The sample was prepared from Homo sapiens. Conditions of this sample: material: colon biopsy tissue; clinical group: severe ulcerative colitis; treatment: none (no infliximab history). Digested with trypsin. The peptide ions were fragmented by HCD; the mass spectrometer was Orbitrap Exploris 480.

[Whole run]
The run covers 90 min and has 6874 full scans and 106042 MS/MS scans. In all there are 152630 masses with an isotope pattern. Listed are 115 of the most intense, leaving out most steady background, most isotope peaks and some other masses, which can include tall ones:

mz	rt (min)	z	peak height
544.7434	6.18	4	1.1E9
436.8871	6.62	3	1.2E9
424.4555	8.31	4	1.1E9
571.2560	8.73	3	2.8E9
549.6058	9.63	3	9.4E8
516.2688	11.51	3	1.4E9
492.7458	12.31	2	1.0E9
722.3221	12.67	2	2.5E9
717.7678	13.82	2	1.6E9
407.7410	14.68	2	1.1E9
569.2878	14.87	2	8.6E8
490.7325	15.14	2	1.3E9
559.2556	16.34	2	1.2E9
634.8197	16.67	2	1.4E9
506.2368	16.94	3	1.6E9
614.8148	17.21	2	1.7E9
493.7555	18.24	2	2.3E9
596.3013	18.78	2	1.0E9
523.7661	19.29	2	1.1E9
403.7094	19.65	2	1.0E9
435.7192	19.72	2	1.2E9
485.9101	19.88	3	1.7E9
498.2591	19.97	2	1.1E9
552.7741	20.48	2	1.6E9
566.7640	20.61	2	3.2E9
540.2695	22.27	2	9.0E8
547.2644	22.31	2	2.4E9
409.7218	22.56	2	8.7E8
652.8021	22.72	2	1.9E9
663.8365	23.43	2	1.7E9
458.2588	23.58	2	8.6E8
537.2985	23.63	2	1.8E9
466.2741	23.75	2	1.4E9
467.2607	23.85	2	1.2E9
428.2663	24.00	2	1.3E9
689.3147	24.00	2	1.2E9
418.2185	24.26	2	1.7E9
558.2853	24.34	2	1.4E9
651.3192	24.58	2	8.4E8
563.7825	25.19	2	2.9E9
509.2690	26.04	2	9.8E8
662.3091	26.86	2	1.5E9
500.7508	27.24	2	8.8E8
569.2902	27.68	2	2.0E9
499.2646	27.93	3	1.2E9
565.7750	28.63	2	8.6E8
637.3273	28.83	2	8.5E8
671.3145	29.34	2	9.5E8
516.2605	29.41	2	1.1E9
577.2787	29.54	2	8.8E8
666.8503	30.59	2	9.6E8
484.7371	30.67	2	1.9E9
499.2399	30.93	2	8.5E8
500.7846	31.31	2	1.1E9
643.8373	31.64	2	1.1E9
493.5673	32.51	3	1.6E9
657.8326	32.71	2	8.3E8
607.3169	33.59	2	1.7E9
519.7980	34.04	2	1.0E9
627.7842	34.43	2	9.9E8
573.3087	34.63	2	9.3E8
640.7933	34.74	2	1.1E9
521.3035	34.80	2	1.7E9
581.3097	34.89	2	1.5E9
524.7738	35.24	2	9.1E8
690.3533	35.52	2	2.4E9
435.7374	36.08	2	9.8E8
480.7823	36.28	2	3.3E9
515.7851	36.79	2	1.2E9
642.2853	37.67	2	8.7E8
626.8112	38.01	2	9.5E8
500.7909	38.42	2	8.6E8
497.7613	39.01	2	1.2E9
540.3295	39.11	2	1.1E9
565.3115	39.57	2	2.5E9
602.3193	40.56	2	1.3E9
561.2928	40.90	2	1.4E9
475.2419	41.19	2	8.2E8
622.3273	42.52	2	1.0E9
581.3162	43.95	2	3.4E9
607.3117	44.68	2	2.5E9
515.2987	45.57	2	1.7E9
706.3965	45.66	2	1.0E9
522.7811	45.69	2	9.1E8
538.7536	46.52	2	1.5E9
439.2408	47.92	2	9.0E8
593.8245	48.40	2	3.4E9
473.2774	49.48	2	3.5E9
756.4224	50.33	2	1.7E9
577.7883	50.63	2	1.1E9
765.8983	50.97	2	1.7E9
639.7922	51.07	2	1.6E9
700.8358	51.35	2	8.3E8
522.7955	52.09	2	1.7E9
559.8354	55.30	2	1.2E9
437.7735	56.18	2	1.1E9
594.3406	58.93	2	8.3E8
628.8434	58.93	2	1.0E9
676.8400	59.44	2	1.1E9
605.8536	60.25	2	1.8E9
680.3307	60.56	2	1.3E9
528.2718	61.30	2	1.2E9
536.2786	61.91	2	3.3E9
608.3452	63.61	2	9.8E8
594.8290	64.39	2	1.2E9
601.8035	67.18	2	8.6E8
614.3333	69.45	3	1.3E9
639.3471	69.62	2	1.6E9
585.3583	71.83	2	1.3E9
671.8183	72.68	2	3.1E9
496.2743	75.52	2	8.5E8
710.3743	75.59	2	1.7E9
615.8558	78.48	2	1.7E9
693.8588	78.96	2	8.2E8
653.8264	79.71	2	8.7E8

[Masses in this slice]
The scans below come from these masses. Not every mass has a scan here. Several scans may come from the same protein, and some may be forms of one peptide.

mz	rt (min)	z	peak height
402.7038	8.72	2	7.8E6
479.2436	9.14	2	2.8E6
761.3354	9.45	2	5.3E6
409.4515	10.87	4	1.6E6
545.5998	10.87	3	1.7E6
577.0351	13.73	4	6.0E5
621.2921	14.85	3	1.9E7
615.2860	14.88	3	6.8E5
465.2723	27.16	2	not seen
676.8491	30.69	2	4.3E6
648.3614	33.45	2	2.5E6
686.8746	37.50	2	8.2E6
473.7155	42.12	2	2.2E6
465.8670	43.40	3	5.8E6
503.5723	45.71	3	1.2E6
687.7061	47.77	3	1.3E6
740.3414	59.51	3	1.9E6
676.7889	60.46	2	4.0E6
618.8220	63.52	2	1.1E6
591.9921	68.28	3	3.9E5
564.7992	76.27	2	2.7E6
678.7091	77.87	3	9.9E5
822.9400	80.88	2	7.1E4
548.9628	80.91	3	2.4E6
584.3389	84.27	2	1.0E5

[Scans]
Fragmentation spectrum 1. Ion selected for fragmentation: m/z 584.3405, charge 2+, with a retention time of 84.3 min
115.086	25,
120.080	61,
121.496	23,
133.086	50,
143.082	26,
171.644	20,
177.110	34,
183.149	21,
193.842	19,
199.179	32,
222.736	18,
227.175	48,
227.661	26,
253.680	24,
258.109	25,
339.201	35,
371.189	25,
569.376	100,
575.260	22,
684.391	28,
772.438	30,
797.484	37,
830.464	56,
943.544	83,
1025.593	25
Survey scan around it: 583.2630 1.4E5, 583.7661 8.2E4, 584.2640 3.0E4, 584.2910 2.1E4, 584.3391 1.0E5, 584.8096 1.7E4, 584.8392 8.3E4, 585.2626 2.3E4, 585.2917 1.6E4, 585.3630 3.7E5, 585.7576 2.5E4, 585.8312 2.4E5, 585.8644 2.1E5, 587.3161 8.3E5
Interpreted peaks: 569.376 y5, 684.391 y6 +D, 797.484 y7 +L, 1025.593 y9 +DI, 143.082 b1 +(carb)-V, 258.109 b2 +D, 371.189 b3 +I, 115.086 a1
Matches:
  (carb)-VDILDPALLR (85%)
Protein: 26S proteasome regulatory subunit 6A (PSMC3, P17980)

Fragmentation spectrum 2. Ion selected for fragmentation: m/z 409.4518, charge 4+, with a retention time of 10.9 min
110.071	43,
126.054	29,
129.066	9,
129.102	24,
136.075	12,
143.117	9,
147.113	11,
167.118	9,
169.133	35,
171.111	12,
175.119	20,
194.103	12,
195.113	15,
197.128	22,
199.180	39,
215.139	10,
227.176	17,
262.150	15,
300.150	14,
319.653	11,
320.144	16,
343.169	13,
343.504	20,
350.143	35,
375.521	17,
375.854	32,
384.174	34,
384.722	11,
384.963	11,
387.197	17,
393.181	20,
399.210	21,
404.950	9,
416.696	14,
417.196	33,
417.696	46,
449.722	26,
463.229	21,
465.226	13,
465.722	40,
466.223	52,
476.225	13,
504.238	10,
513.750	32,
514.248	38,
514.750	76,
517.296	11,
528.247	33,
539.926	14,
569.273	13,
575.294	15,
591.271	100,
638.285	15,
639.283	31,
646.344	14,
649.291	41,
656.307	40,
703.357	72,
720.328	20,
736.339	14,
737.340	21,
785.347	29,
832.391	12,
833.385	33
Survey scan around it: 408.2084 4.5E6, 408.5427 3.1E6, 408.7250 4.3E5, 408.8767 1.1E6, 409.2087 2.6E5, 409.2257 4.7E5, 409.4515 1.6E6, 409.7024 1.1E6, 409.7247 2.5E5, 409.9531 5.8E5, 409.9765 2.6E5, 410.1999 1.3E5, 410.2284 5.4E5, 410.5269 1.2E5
Interpreted peaks: 175.119 y1 +R, 262.150 y2 +S, 399.210 y3 +H, 528.247 y4 +E, 656.307 y5 +Q, 785.347 y6 +E, 393.181 y6(2+), 449.722 y7(2+) +L, 300.150 y7(3+), 513.750 y9(2+) +GA, 639.283 y5-NH3, 319.653 y5-H2O(2+), 320.144 y5-NH3(2+), 384.174 y6-H2O(2+), 569.273 y10-H2O(2+), 350.143 b3-NH3, 463.229 b4-NH3, 649.291 b6-NH3, 720.328 b7-NH3, 404.950 parent-H2O(4+), 110.071 immonium H, 514.248 y9(2+) M+1
Matches:
  QTHLEGALEQEHSR (99%)
Protein: Multimerin-1 (MMRN1, Q13201)

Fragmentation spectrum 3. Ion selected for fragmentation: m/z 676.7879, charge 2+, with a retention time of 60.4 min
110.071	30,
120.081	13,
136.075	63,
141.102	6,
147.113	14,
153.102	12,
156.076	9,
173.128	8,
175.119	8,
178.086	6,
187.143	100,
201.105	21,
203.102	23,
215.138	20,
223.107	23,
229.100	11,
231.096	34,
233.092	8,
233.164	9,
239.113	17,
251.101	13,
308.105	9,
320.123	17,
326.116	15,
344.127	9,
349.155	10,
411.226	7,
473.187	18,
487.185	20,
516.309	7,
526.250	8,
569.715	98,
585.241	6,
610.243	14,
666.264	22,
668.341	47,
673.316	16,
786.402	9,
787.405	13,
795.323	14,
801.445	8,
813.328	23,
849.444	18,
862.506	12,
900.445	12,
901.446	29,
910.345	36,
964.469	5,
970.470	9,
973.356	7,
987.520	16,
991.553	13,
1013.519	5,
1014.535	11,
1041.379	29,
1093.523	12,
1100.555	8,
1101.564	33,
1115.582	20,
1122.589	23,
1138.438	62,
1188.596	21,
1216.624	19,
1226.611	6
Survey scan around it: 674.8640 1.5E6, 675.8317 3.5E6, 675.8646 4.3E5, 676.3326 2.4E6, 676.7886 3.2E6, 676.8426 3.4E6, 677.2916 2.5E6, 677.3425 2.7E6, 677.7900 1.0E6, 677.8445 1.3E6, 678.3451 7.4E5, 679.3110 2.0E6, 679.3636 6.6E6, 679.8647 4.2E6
Interpreted peaks: 326.116 y2 +C(cam)F, 473.187 y3 +F, 610.243 y4 +H, 795.323 y6 +GQ, 910.345 y7 +D, 1041.379 y8 +M, 1138.438 y9 +P, 569.715 y9(2+), 215.138 b2 +TI, 308.105 y2-H2O, 585.241 b10-H2O(2+), 187.143 a2, 344.127 internal-PMD, 666.264 internal-PMDGQH, 110.071 immonium H, 120.081 immonium F
Matches:
  TIPMDGQHFC(cam)F (99%)
Protein: Aldehyde dehydrogenase X, mitochondrial (ALDH1B1, P30837)

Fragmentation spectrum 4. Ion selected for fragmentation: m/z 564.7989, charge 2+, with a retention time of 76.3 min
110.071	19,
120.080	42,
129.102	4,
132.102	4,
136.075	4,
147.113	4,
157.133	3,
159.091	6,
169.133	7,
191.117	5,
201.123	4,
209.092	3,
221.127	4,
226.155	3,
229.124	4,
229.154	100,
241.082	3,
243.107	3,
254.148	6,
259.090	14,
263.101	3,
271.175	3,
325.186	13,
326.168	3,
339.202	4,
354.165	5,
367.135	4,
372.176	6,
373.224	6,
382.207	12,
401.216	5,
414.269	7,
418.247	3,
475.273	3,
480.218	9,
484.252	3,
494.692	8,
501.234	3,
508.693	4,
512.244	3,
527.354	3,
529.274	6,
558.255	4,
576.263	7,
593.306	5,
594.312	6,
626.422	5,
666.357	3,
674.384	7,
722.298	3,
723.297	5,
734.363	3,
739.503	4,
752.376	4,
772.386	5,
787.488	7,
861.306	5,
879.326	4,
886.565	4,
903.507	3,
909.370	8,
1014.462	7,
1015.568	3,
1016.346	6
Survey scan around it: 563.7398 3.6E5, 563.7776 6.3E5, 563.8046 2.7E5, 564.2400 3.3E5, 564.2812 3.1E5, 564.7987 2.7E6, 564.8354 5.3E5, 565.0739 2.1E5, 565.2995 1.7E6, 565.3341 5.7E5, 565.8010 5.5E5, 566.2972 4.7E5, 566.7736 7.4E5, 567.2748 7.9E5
Interpreted peaks: 132.102 y1 +L, 229.154 y2 +P, 259.090 b2 +EE, 372.176 b3 +I, 576.263 b5 +FG, 772.386 b7 +PV, 339.202 y3-H2O, 241.082 b2-H2O, 354.165 b3-H2O, 501.234 b4-H2O, 558.255 b5-H2O, 254.148 internal-GPV, 325.186 internal-PVQ, 382.207 internal-GPVQ, 401.216 internal-FGPV, 120.080 immonium F
Matches:
  EEIFGPVQPL (95%)
Protein: Aldehyde dehydrogenase X, mitochondrial (ALDH1B1, P30837) (or a close relative)

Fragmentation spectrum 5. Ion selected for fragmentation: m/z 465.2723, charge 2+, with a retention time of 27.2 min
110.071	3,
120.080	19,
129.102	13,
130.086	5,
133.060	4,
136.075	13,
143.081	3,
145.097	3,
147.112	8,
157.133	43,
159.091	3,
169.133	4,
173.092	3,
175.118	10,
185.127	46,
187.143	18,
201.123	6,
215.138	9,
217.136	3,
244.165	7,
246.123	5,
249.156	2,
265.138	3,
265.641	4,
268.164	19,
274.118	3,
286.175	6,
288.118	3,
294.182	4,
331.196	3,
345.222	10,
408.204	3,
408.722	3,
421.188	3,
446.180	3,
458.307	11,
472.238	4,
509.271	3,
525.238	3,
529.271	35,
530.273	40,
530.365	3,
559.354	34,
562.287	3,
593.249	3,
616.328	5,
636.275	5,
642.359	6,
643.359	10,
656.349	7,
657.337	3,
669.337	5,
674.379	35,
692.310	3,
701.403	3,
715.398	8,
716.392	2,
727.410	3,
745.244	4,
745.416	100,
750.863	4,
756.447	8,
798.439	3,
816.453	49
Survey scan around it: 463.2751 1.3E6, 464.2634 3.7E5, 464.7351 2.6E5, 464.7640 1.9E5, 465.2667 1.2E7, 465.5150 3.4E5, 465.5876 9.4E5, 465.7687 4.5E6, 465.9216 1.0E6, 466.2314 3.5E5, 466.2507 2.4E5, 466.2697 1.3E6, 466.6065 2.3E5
Interpreted peaks: 175.118 y1 +R, 345.222 y3 +AV, 458.307 y4 +L, 559.354 y5 +T, 674.379 y6 +D, 745.416 y7 +A, 816.453 y8 +A, 185.127 b2 +LA, 472.238 b5 +ADT, 727.410 y7-H2O, 798.439 y8-H2O, 157.133 a2, 143.081 internal-AA, 187.143 internal-TL-CO, 215.138 internal-TL, 268.164 internal-TLA-H2O, 286.175 internal-TLA, 288.118 internal-ADT
Matches:
  LAADTLAVR (99%)
Protein: Transcription factor E2F4 (E2F4, Q16254)

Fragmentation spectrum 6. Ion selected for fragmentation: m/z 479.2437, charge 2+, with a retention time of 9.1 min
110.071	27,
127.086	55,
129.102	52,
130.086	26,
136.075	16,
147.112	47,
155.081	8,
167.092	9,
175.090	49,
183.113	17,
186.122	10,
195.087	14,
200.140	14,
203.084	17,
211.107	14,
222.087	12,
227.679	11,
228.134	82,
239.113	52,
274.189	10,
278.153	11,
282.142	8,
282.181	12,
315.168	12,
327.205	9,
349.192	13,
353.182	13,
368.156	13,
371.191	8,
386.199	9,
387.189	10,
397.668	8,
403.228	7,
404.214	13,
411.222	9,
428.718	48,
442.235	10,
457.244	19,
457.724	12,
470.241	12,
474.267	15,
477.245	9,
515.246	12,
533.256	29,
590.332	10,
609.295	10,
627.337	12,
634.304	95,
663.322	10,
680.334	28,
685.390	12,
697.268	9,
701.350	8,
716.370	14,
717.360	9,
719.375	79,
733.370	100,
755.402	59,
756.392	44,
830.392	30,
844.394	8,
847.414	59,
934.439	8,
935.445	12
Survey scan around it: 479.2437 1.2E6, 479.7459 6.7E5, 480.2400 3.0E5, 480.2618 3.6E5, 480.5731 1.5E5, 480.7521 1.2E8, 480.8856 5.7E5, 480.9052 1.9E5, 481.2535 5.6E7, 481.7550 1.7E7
Interpreted peaks: 147.112 y1 +K, 278.153 y2 +M, 349.192 y3 +A, 477.245 y4 +Q, 590.332 y5 +L, 719.375 y6 +E, 428.718 y7(2+) +H, 239.113 b2 +TH, 368.156 b3 +E, 609.295 b5 +LQ, 680.334 b6 +A, 129.102 y1-H2O, 130.086 y1-NH3, 470.241 parent-H2O(2+), 353.182 internal-ELQ-H2O, 371.191 internal-ELQ, 110.071 immonium H
Matches:
  THELQAMK (99%)
Protein: 26S proteasome regulatory subunit 6A (PSMC3, P17980)

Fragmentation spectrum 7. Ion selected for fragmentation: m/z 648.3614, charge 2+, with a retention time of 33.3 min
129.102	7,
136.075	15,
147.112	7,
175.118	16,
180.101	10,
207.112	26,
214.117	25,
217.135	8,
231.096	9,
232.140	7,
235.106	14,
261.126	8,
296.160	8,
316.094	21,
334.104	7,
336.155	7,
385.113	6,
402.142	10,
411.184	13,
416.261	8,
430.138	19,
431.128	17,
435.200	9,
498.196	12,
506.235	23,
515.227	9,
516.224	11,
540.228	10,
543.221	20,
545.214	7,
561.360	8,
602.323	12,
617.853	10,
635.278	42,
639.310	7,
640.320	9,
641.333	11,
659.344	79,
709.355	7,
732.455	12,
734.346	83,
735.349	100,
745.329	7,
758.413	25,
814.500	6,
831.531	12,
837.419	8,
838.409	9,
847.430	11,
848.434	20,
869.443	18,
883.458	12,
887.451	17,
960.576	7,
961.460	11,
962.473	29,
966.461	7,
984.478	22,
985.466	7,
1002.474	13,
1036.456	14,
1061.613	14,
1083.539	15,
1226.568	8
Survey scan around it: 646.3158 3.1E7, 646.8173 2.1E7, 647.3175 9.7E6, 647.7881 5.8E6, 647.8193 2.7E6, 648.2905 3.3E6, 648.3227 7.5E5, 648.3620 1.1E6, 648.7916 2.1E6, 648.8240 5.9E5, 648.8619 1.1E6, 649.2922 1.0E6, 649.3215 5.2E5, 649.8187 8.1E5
Interpreted peaks: 147.112 y1 +K, 561.360 y5, 732.455 y6 +K(carb), 831.531 y7 +V, 416.261 y7(2+), 960.576 y8 +E, 1061.613 y9 +T, 235.106 b2 +AY, 336.155 b3 +T, 735.349 b6 +EVK(carb), 129.102 y1-H2O, 814.500 y7-NH3, 207.112 a2, 136.075 immonium Y
Matches:
  AYTEVK(carb)TVTIK (40%)
Protein: Aldehyde dehydrogenase X, mitochondrial (ALDH1B1, P30837), if the peptide is right

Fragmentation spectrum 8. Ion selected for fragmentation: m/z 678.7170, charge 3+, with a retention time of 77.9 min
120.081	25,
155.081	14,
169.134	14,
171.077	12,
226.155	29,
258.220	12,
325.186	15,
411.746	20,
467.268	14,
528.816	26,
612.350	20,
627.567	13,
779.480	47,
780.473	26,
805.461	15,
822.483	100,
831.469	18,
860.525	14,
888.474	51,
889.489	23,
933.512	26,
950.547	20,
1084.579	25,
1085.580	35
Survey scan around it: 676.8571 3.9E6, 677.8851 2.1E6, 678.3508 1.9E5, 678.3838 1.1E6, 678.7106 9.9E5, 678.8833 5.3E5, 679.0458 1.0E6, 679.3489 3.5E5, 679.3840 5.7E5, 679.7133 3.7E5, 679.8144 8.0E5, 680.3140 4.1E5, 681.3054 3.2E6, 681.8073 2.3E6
Interpreted peaks: 612.350 y4, 822.483 y6 +PL, 411.746 y6(2+), 950.547 y7 +Q, 831.469 b7, 888.474 b8 +G, 805.461 y6-NH3, 933.512 y7-NH3, 467.268 y7-NH3(2+), 155.081 internal-GP, 325.186 internal-PVQ, 120.081 immonium F
Matches:
  IAKEEIFGPVQPLFK(carb)FK (35%)
Protein: Aldehyde dehydrogenase X, mitochondrial (ALDH1B1, P30837), if the peptide is right

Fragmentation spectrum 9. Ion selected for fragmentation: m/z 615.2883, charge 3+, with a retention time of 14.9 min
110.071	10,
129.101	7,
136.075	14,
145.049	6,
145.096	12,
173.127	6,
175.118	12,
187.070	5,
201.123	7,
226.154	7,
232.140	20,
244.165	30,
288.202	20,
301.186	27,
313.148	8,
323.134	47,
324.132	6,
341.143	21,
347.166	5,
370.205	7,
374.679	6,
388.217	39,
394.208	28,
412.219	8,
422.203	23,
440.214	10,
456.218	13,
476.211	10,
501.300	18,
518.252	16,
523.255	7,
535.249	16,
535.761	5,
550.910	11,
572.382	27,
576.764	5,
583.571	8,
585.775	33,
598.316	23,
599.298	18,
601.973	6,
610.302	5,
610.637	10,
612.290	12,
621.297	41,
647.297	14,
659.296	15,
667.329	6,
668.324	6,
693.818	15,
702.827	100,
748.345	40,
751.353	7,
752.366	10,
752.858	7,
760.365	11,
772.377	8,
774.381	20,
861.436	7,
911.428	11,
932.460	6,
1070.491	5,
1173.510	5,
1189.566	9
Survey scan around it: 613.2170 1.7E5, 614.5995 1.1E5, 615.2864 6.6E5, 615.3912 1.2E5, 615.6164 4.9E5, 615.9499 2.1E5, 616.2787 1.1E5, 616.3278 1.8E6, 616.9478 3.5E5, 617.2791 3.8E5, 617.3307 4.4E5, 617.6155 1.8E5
Interpreted peaks: 175.118 y1 +R, 232.140 y2 +G, 347.166 y3 +D, 476.211 y4 +E, 774.381 y7 +AQV, 911.428 y8 +H, 456.218 y8(2+), 535.249 y10(2+) +GT, 585.775 y11(2+) +T, 621.297 y12(2+) +A, 702.827 y13(2+) +Y, 752.366 y14(2+) +V, 187.070 b2 +EG, 341.143 b4 +AT(-h2o), 440.214 b5 +V, 1070.491 b11, 576.764 y11-H2O(2+), 612.290 y12-H2O(2+), 693.818 y13-H2O(2+), 323.134 b4-H2O, 422.203 b5-H2O, 313.148 a4, 412.219 a5, 110.071 immonium H, 136.075 immonium Y
Matches:
  EGAT(-h2o)VYATGTHAQVEDGR (85%)
Protein: Pyrroline-5-carboxylate reductase 1, mitochondrial (PYCR1, P32322)

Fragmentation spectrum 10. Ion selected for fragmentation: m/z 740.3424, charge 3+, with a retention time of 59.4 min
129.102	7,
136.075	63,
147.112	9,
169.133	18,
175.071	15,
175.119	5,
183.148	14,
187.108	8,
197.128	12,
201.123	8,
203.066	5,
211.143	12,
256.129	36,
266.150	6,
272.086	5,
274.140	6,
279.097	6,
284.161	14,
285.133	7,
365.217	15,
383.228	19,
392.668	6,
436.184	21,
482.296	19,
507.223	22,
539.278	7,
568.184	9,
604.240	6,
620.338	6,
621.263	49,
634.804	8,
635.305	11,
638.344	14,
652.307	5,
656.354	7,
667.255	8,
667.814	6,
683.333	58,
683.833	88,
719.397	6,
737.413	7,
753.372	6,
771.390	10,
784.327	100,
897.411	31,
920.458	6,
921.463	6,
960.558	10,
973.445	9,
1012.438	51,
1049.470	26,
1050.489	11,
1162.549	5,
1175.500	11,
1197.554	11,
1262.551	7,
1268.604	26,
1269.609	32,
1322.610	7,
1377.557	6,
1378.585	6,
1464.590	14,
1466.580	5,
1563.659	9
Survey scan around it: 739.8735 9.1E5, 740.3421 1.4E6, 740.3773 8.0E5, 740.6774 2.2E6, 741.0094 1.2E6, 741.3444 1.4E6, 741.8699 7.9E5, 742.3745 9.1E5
Interpreted peaks: 147.112 y1 +K, 436.184 y3 +C(cam)E, 507.223 y4 +A, 621.263 y5 +N, 784.327 y6 +Y, 392.668 y6(2+), 897.411 y7 +I, 1012.438 y8 +D, 1175.500 y9 +Y, 1377.557 y11 +DS, 1464.590 y12 +S, 1563.659 y13 +V, 973.445 y17(2+), 175.071 b2 +SS, 274.140 b3 +V, 656.354 b7, 1322.610 b13, 129.102 y1-H2O, 604.240 y5-NH3, 256.129 b3-H2O, 539.278 b6-H2O, 638.344 b7-H2O, 737.413 b8-H2O, 169.133 internal-VP-CO, 187.108 internal-SV, 197.128 internal-VP, 203.066 internal-SD, 266.150 internal-SVP-H2O, 279.097 internal-YD, 284.161 internal-SVP, 383.228 internal-SVPV, 482.296 internal-PVSVV, 136.075 immonium Y
Matches:
  SSVPVSVVSDSYDIYNAC(cam)EK (99%)
Protein: Nicotinamide phosphoribosyltransferase (NAMPT, P43490)

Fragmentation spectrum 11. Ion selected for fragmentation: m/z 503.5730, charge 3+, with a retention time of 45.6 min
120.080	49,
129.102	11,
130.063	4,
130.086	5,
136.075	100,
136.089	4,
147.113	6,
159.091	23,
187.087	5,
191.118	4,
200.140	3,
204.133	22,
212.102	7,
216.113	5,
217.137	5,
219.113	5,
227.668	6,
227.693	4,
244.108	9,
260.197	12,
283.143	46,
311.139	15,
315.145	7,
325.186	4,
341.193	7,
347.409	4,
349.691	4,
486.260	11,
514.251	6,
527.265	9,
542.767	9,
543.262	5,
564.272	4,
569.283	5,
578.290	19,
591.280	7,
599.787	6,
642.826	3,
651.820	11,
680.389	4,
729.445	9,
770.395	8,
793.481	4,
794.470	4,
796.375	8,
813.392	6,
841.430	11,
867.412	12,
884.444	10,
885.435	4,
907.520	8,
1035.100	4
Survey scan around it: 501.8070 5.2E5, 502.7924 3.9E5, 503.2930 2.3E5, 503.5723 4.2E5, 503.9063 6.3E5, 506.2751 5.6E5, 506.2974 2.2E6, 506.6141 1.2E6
Interpreted peaks: 147.113 y1 +K, 204.133 y2 +G, 341.193 y3 +H, 527.265 y4 +W, 349.691 y5(2+) +K(carb), 813.392 y6 +D, 884.444 y7 +A, 564.272 y9(2+) +GW, 599.787 y10(2+) +A, 311.139 b2 +YF, 129.102 y1-H2O, 130.086 y1-NH3, 796.375 y6-NH3, 867.412 y7-NH3, 591.280 y10-NH3(2+), 283.143 a2, 191.118 internal-FA-CO, 216.113 internal-GW-CO, 219.113 internal-FA, 244.108 internal-GW, 315.145 internal-AGW, 120.080 immonium F, 136.075 immonium Y, 159.091 immonium W
Matches:
  YFAGWADK(carb)WHGK (80%)
  (carb)-YFAGWADKWHGK (5%)
These differ only in where the modification sits.
Protein: Aldehyde dehydrogenase X, mitochondrial (ALDH1B1, P30837)

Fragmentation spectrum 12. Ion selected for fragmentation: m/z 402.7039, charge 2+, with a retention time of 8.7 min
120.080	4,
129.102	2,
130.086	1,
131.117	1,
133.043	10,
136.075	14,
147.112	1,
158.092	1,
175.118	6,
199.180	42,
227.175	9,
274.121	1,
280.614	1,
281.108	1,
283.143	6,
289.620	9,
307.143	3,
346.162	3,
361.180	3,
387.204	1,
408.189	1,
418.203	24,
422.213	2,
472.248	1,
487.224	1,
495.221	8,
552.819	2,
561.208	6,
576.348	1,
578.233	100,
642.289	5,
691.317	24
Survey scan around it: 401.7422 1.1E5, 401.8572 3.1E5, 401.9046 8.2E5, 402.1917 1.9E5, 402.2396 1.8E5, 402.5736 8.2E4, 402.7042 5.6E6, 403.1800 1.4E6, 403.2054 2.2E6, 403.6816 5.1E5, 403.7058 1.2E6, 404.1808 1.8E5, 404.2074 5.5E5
Interpreted peaks: 175.118 y1 +R, 361.180 y3 +GE, 418.203 y4 +G, 578.233 y5 +C(cam), 289.620 y5(2+), 691.317 y6 +L, 346.162 y6(2+), 227.175 b2 +LL, 387.204 b3 +C(cam), 158.092 y1-NH3, 561.208 y5-NH3, 280.614 y5-H2O(2+), 281.108 y5-NH3(2+), 199.180 a2, 274.121 internal-LC(cam), 133.043 immonium C(cam)
Matches:
  LLC(cam)GGER (99%)
Protein: Aldehyde dehydrogenase X, mitochondrial (ALDH1B1, P30837)

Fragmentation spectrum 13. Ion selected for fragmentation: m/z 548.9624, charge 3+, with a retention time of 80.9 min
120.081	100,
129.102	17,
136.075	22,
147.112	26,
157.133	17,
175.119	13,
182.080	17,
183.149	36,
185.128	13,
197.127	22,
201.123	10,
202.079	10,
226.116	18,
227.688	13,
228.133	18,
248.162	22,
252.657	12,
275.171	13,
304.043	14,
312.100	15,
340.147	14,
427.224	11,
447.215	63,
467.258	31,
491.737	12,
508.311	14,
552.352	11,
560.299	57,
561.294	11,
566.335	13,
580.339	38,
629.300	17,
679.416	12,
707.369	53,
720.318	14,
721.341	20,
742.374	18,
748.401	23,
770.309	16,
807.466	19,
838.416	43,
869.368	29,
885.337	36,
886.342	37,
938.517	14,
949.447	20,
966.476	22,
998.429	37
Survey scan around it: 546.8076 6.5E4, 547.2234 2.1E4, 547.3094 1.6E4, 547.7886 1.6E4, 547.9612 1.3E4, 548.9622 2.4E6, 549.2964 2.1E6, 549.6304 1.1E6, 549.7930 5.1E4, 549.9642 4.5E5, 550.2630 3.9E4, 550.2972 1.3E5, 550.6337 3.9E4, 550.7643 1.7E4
Interpreted peaks: 147.112 y1 +K, 275.171 y3 +GA, 447.215 y5 +GD, 560.299 y6 +I, 707.369 y7 +F, 838.416 y8 +M, 966.476 y9 +Q, 185.128 b2 +LA, 467.258 b5 +GPQ, 580.339 b6 +L, 679.416 b7 +V, 807.466 b8 +Q, 938.517 b9 +M, 129.102 y1-H2O, 201.123 y2-NH3, 949.447 y9-NH3, 157.133 a2, 552.352 a6, 226.116 internal-PQ, 228.133 internal-VQ, 120.081 immonium F
Matches:
  LAGPQLVQMFIGDGAK (99%)
Protein: 26S proteasome regulatory subunit 6A (PSMC3, P17980)

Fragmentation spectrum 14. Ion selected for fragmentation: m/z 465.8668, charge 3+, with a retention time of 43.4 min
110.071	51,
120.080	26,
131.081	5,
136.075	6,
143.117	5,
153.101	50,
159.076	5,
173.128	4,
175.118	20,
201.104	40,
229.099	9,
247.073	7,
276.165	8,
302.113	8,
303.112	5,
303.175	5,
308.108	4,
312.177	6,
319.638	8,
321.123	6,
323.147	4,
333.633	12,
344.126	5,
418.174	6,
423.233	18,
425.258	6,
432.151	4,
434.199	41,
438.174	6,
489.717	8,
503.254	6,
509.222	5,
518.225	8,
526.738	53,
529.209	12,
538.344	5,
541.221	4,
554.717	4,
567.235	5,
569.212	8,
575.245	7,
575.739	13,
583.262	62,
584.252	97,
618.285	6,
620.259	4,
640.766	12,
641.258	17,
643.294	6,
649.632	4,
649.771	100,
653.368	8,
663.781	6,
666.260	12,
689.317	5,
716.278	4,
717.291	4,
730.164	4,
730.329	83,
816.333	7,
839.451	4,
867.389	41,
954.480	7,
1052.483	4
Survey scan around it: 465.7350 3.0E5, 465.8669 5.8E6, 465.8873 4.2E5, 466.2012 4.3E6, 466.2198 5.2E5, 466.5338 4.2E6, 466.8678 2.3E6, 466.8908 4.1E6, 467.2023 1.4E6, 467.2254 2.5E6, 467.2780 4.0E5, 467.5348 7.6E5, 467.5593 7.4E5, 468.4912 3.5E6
Interpreted peaks: 175.118 y1 +R, 276.165 y2 +T, 423.233 y3 +F, 583.262 y4 +C(cam), 730.329 y5 +F, 867.389 y6 +H, 434.199 y6(2+), 526.738 y8(2+) +GQ, 584.252 y9(2+) +D, 649.771 y10(2+) +M, 229.099 b2 +PM, 344.126 b3 +D, 529.209 b5 +GQ, 666.260 b6 +H, 333.633 b6(2+), 489.717 y7-NH3(2+), 518.225 y8-NH3(2+), 575.245 y9-H2O(2+), 575.739 y9-NH3(2+), 640.766 y10-H2O(2+), 641.258 y10-NH3(2+), 201.104 a2, 247.073 internal-MD, 323.147 internal-GQH, 432.151 internal-MDGQ, 438.174 internal-DGQH, 110.071 immonium H, 120.080 immonium F
Matches:
  PMDGQHFC(cam)FTR (99%)
Protein: Aldehyde dehydrogenase X, mitochondrial (ALDH1B1, P30837)

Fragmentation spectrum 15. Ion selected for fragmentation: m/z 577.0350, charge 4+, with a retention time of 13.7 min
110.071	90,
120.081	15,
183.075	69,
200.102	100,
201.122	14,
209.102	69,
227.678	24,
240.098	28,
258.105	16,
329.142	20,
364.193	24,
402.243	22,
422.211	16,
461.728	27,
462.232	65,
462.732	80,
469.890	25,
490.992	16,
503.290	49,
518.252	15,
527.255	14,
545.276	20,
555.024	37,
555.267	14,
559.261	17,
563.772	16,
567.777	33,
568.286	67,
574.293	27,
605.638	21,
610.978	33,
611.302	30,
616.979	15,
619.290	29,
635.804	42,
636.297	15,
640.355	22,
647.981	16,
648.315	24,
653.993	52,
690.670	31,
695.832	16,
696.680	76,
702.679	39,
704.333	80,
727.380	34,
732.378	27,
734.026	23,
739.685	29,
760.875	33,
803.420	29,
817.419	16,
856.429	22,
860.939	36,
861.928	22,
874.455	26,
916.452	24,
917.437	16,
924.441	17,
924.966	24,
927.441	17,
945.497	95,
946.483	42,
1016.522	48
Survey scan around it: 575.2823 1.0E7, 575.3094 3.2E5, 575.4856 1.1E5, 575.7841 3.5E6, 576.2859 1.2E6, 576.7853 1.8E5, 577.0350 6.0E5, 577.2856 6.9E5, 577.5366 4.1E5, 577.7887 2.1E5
Interpreted peaks: 402.243 y4, 503.290 y5 +T, 640.355 y6 +H, 727.380 y7 +S, 364.193 y7(2+), 856.429 y8 +E, 635.804 y12(2+), 704.333 y13(2+) +H, 469.890 y13(3+), 760.875 y14(2+) +I, 817.419 y15(2+) +L, 545.276 y15(3+), 860.939 y16(2+) +S, 574.293 y16(3+), 924.966 y17(2+) +Q, 616.979 y17(3+), 702.679 y19(3+) +EQ, 200.102 b2 +AQ, 329.142 b3 +E, 695.832 y13-NH3(2+), 916.452 y17-NH3(2+), 183.075 b2-NH3, 110.071 immonium H
Matches:
  AQEQQSLIHTNQAESHTAVGR (99%)
Protein: Multimerin-1 (MMRN1, Q13201)

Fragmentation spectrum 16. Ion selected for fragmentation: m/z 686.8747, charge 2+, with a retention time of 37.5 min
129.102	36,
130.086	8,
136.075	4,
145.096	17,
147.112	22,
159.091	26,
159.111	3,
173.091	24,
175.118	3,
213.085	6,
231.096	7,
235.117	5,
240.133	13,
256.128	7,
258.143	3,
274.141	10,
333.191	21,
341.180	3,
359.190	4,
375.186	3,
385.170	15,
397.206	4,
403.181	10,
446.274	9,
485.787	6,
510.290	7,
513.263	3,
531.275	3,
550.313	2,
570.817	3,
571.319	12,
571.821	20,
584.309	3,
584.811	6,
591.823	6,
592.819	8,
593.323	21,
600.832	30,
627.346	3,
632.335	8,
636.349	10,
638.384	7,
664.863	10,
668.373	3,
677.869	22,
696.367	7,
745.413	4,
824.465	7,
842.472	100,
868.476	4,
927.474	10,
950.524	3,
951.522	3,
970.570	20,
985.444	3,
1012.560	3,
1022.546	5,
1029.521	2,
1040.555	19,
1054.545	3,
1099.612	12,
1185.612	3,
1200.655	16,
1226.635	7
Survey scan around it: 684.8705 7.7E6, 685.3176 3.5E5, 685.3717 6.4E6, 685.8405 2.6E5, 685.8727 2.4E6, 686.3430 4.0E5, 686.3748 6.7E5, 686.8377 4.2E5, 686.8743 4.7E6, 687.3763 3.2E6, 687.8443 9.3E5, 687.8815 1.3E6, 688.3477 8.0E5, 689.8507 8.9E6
Interpreted peaks: 147.112 y1 +K, 333.191 y2 +W, 446.274 y3 +L, 632.335 y5 +GE, 745.413 y6 +L, 842.472 y7 +P, 970.570 y8 +K, 485.787 y8(2+), 1099.612 y9 +E, 550.313 y9(2+), 1200.655 y10 +T, 600.832 y10(2+), 636.349 y11(2+) +A, 173.091 b2 +TA, 274.141 b3 +T, 403.181 b4 +E, 531.275 b5 +K, 927.474 b9, 1040.555 b10 +L, 1226.635 b11 +W, 129.102 y1-H2O, 130.086 y1-NH3, 824.465 y7-H2O, 591.823 y10-H2O(2+), 627.346 y11-H2O(2+), 256.128 b3-H2O, 385.170 b4-H2O, 513.263 b5-H2O, 1022.546 b10-H2O, 145.096 a2, 375.186 a4, 1012.560 a10, 677.869 parent-H2O(2+), 213.085 internal-TE-H2O, 231.096 internal-TE, 240.133 internal-EK-H2O, 258.143 internal-EK, 341.180 internal-TEK-H2O, 359.190 internal-TEK, 397.206 internal-PLGE, 510.290 internal-PLGEL, 696.367 internal-PLGELW, 159.091 immonium W
Matches:
  TATEKPLGELWK (99%)
Protein: Thymidylate kinase (DTYMK, P23919)

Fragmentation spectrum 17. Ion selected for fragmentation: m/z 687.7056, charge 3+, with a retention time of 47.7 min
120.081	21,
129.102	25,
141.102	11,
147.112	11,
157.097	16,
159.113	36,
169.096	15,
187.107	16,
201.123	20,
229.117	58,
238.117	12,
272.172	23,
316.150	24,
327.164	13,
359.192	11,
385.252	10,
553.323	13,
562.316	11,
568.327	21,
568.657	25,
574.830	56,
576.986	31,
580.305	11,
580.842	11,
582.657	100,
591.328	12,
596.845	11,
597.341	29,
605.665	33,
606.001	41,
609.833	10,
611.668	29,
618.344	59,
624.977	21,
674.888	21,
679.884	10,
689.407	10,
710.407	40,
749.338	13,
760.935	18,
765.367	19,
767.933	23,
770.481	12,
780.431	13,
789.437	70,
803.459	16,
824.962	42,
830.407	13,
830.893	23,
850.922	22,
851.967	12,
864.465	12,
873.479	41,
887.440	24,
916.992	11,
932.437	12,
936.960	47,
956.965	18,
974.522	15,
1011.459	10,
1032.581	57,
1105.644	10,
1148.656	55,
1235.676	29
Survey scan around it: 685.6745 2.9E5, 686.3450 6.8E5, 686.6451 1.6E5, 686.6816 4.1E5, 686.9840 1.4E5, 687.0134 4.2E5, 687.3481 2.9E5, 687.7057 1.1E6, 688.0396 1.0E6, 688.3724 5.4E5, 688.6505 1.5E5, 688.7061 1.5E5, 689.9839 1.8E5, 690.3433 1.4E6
Interpreted peaks: 272.172 y2 +PR, 385.252 y3 +L, 770.481 y6 +TK(carb)L, 1148.656 y10, 574.830 y10(2+), 1235.676 y11 +S, 618.344 y11(2+), 674.888 y12(2+) +L, 710.407 y13(2+) +A, 760.935 y14(2+) +T, 789.437 y15(2+) +G, 824.962 y16(2+) +A, 873.479 y17(2+) +P, 582.657 y17(3+), 916.992 y18(2+) +S, 611.668 y18(3+), 974.522 y19(2+) +D, 229.117 b2 +LD, 316.150 b3 +S, 609.833 y11-NH3(2+), 780.431 y15-H2O(2+), 864.465 y17-H2O(2+), 830.407 b17-NH3(2+), 201.123 a2, 141.102 internal-PA-CO, 169.096 internal-PA, 327.164 internal-PAGT
Matches:
  LDSPAGTALSPSGHTK(carb)LLPR (55%)
Protein: Pyrroline-5-carboxylate reductase 1, mitochondrial (PYCR1, P32322), if the peptide is right

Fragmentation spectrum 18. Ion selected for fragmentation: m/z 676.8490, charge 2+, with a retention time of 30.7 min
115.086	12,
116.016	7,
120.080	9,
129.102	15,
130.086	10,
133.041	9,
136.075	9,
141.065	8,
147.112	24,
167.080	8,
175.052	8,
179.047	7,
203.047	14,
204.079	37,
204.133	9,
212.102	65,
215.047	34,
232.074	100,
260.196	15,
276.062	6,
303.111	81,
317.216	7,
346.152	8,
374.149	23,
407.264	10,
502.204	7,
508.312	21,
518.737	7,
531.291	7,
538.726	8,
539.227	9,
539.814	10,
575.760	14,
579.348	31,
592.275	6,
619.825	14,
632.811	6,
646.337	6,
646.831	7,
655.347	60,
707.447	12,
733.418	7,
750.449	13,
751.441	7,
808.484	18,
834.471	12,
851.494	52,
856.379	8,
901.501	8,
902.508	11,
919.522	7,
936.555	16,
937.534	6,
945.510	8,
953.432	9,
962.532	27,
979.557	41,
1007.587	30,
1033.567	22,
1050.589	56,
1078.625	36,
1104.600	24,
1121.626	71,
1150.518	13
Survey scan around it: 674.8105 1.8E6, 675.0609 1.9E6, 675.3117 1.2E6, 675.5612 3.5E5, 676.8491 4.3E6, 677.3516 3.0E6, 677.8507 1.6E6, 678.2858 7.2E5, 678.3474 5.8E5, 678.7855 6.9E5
Interpreted peaks: 147.112 y1 +K, 260.196 y2 +L, 407.264 y3 +F, 508.312 y4 +T, 579.348 y5 +A, 750.449 y6 +K(carb), 851.494 y7 +T, 979.557 y8 +Q, 1050.589 y9 +A, 1121.626 y10 +A, 232.074 b2 +AC(cam), 303.111 b3 +A, 374.149 b4 +A, 502.204 b5 +Q, 129.102 y1-H2O, 130.086 y1-NH3, 733.418 y6-NH3, 834.471 y7-NH3, 962.532 y8-NH3, 1033.567 y9-NH3, 1104.600 y10-NH3, 204.079 a2, 346.152 a4, 120.080 immonium F, 133.041 immonium C(cam)
Matches:
  AC(cam)AAQTK(carb)ATFLK (90%)
Protein: 26S proteasome regulatory subunit 6A (PSMC3, P17980)

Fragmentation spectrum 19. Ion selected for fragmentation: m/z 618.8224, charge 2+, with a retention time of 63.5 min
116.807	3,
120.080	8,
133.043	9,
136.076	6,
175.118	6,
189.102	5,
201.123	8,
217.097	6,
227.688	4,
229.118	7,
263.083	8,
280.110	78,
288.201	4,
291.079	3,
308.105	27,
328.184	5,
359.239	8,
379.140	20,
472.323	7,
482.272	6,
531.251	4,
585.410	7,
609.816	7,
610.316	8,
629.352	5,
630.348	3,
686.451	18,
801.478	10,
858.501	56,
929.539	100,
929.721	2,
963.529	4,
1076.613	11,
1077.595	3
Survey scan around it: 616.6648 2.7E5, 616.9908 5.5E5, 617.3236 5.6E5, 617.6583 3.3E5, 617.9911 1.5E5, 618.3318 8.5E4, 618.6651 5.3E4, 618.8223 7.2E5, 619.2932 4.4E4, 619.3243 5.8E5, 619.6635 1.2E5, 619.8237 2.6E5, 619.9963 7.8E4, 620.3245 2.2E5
Interpreted peaks: 175.118 y1 +R, 288.201 y2 +I, 359.239 y3 +A, 472.323 y4 +L, 585.410 y5 +L, 686.451 y6 +T, 801.478 y7 +D, 858.501 y8 +G, 929.539 y9 +A, 1076.613 y10 +F, 308.105 b2 +C(cam)F, 379.140 b3 +A, 133.043 a1, 280.110 a2, 609.816 parent-H2O(2+), 610.316 parent-NH3(2+), 120.080 immonium F
Matches:
  C(cam)FAGDTLLAIR (99%)
Protein: Transcription factor E2F4 (E2F4, Q16254)

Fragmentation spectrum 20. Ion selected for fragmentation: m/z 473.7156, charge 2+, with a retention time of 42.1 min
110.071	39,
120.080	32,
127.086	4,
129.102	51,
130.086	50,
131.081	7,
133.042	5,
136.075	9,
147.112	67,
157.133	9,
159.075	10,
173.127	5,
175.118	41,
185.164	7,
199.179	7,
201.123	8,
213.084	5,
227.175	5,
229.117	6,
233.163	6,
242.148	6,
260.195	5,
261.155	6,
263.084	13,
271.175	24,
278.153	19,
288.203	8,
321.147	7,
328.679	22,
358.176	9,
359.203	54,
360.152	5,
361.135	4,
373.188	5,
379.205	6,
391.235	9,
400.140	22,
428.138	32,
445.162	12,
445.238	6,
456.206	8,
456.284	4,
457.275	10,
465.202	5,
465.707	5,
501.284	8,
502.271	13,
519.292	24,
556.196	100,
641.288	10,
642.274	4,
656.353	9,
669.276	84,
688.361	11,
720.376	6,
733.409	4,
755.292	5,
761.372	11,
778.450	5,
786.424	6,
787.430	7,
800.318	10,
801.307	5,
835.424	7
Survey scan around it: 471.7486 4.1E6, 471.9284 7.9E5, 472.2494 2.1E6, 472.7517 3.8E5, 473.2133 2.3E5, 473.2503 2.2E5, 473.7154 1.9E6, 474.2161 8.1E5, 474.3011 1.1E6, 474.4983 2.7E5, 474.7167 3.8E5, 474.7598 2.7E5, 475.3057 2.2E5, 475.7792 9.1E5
Interpreted peaks: 147.112 y1 +K, 278.153 y2 +M, 391.235 y3 +L, 519.292 y4 +Q, 656.353 y5 +H, 328.679 y5(2+), 428.138 b3 +C(pyrocam)FH, 556.196 b4 +Q, 669.276 b5 +L, 800.318 b6 +M, 129.102 y1-H2O, 130.086 y1-NH3, 501.284 y4-H2O, 502.271 y4-NH3, 263.084 a2, 400.140 a3, 641.288 a5, 465.202 parent-NH3(2+), 242.148 internal-QL, 373.188 internal-QLM, 379.205 internal-HQL, 110.071 immonium H, 120.080 immonium F, 465.707 parent-NH3(2+) M+1
Matches:
  C(pyrocam)FHQLMK (75%)
Protein: Thymidylate kinase (DTYMK, P23919), if the peptide is right

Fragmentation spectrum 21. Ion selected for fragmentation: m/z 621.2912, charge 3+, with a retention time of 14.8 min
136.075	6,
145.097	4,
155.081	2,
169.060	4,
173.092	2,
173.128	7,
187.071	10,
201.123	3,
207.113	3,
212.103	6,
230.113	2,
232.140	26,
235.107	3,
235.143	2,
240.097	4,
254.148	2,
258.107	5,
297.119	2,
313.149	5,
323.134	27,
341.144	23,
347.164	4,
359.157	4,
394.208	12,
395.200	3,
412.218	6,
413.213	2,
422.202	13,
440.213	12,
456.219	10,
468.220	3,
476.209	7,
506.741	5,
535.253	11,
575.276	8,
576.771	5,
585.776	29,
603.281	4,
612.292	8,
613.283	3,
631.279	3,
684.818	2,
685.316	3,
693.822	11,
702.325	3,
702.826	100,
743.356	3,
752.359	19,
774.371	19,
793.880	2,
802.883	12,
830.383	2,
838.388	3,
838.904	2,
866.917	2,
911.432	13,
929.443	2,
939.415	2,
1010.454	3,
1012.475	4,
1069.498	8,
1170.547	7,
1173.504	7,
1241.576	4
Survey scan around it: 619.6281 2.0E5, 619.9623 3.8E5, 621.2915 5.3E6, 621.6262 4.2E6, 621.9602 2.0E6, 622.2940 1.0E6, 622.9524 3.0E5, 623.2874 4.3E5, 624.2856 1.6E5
Compared with scan 9, this peptide measures about 18.01 Da heavier. The peaks in common include scan 9's y4, y7, y8, y8(2+), y10(2+), y11(2+), y13(2+) and y14(2+). Moved by the same mass: scan 9's b4 to 359.157.
Interpreted peaks: 232.140 y2 +GR, 347.164 y3 +D, 476.209 y4 +E, 575.276 y5 +V, 774.371 y7 +AQ, 911.432 y8 +H, 456.219 y8(2+), 1012.475 y9 +T, 506.741 y9(2+), 1069.498 y10 +G, 535.253 y10(2+), 1170.547 y11 +T, 585.776 y11(2+), 1241.576 y12 +A, 702.826 y13(2+) +Y, 752.359 y14(2+) +V, 802.883 y15(2+) +T, 866.917 y17(2+) +GA, 187.071 b2 +EG, 258.107 b3 +A, 359.157 b4 +T, 576.771 y11-H2O(2+), 612.292 y12-H2O(2+), 693.822 y13-H2O(2+), 743.356 y14-H2O(2+), 793.880 y15-H2O(2+), 169.060 b2-H2O, 240.097 b3-H2O, 341.144 b4-H2O, 440.213 b5-H2O, 230.113 a3, 145.097 internal-AT-CO, 155.081 internal-AT-H2O, 173.092 internal-AT, 173.128 internal-TV-CO, 201.123 internal-TV, 207.113 internal-YA-CO, 235.107 internal-YA, 136.075 immonium Y
Matches:
  EGATVYATGTHAQVEDGR (99%)
Protein: Pyrroline-5-carboxylate reductase 1, mitochondrial (PYCR1, P32322)

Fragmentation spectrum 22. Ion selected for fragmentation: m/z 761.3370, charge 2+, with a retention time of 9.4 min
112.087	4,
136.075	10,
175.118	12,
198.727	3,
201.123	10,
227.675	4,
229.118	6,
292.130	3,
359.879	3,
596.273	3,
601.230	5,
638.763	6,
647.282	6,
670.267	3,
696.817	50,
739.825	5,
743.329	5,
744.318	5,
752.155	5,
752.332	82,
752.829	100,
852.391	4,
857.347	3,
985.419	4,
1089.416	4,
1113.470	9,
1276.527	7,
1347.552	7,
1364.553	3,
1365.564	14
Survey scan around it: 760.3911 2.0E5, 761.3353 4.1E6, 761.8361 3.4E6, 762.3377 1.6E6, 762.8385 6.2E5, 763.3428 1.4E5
Interpreted peaks: no assignments
Matches: not identified

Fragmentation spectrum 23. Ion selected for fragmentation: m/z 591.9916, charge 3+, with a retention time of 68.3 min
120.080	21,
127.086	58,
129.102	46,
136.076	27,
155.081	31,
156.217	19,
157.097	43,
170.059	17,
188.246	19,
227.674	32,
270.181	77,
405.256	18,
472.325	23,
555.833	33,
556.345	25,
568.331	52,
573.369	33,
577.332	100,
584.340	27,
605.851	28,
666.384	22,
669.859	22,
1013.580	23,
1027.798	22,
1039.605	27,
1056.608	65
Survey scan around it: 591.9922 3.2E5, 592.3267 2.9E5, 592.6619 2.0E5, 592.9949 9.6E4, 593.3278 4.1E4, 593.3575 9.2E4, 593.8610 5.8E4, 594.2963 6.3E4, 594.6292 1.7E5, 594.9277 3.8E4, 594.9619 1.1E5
Interpreted peaks: 472.325 y4, 573.369 y5 +T, 1056.608 y10, 577.332 y11(2+) +P, 605.851 y12(2+) +G, 157.097 b2 +GV, 270.181 b3 +L, 556.345 y5-NH3, 1039.605 y10-NH3, 568.331 y11-H2O(2+), 129.102 a2, 127.086 internal-GP-CO, 155.081 internal-GP, 136.076 immonium Y
Matches:
  GVLMYGPPGTGK(carb)TLLAR (30%)
Protein: 26S proteasome regulatory subunit 6A (PSMC3, P17980), if the peptide is right

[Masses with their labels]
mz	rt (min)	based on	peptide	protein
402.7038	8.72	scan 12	LLC(cam)GGER	ALDH1B1
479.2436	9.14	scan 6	THELQAMK	PSMC3
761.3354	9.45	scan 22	not assigned	-
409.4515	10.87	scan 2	QTHLEGALEQEHSR	MMRN1
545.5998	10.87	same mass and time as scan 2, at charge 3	QTHLEGALEQEHSR	MMRN1
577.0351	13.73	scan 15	AQEQQSLIHTNQAESHTAVGR	MMRN1
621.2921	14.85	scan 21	EGATVYATGTHAQVEDGR	PYCR1
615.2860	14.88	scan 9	EGAT(-h2o)VYATGTHAQVEDGR	PYCR1
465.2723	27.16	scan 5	LAADTLAVR	E2F4
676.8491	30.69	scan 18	AC(cam)AAQTK(carb)ATFLK	PSMC3
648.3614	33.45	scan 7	AYTEVK(carb)TVTIK (only a guess)	ALDH1B1, if the peptide is right
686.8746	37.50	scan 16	TATEKPLGELWK	DTYMK
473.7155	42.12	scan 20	C(pyrocam)FHQLMK (uncertain)	DTYMK, if the peptide is right
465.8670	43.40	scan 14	PMDGQHFC(cam)FTR	ALDH1B1
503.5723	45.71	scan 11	YFAGWADK(carb)WHGK (site uncertain)	ALDH1B1
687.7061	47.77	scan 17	LDSPAGTALSPSGHTK(carb)LLPR (uncertain)	PYCR1, if the peptide is right
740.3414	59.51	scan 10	SSVPVSVVSDSYDIYNAC(cam)EK	NAMPT
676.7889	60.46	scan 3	TIPMDGQHFC(cam)F	ALDH1B1
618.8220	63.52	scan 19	C(cam)FAGDTLLAIR	E2F4
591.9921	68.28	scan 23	GVLMYGPPGTGK(carb)TLLAR (only a guess)	PSMC3, if the peptide is right
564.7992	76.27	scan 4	EEIFGPVQPL	ALDH1B1 (or a close relative)
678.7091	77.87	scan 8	IAKEEIFGPVQPLFK(carb)FK (only a guess)	ALDH1B1, if the peptide is right
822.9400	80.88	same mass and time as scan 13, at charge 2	LAGPQLVQMFIGDGAK	PSMC3
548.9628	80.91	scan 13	LAGPQLVQMFIGDGAK	PSMC3
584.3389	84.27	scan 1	(carb)-VDILDPALLR	PSMC3

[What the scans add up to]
- Scans 1, 6, 13 and 18: 4 peptides of 26S proteasome regulatory subunit 6A (PSMC3, P17980). These scans cover residues 63-70, 239-266 and 335-344 of its 439 residues. Scan 23 may belong here too.
- Scans 2 and 15: 2 peptides of Multimerin-1 (MMRN1, Q13201). These scans cover residues 284-304 and 485-498 of its 1228 residues.
- Scans 3, 4, 11, 12 and 14: 5 peptides of Aldehyde dehydrogenase X, mitochondrial (ALDH1B1, P30837). These scans cover residues 148-172, 384-390 and 415-424 of its 517 residues. 1 of the peptides could also come from a close relative. Scans 7 and 8 may belong here too.
- Scans 5 and 19: 2 peptides of Transcription factor E2F4 (E2F4, Q16254). These scans cover residues 45-53 and 148-158 of its 413 residues.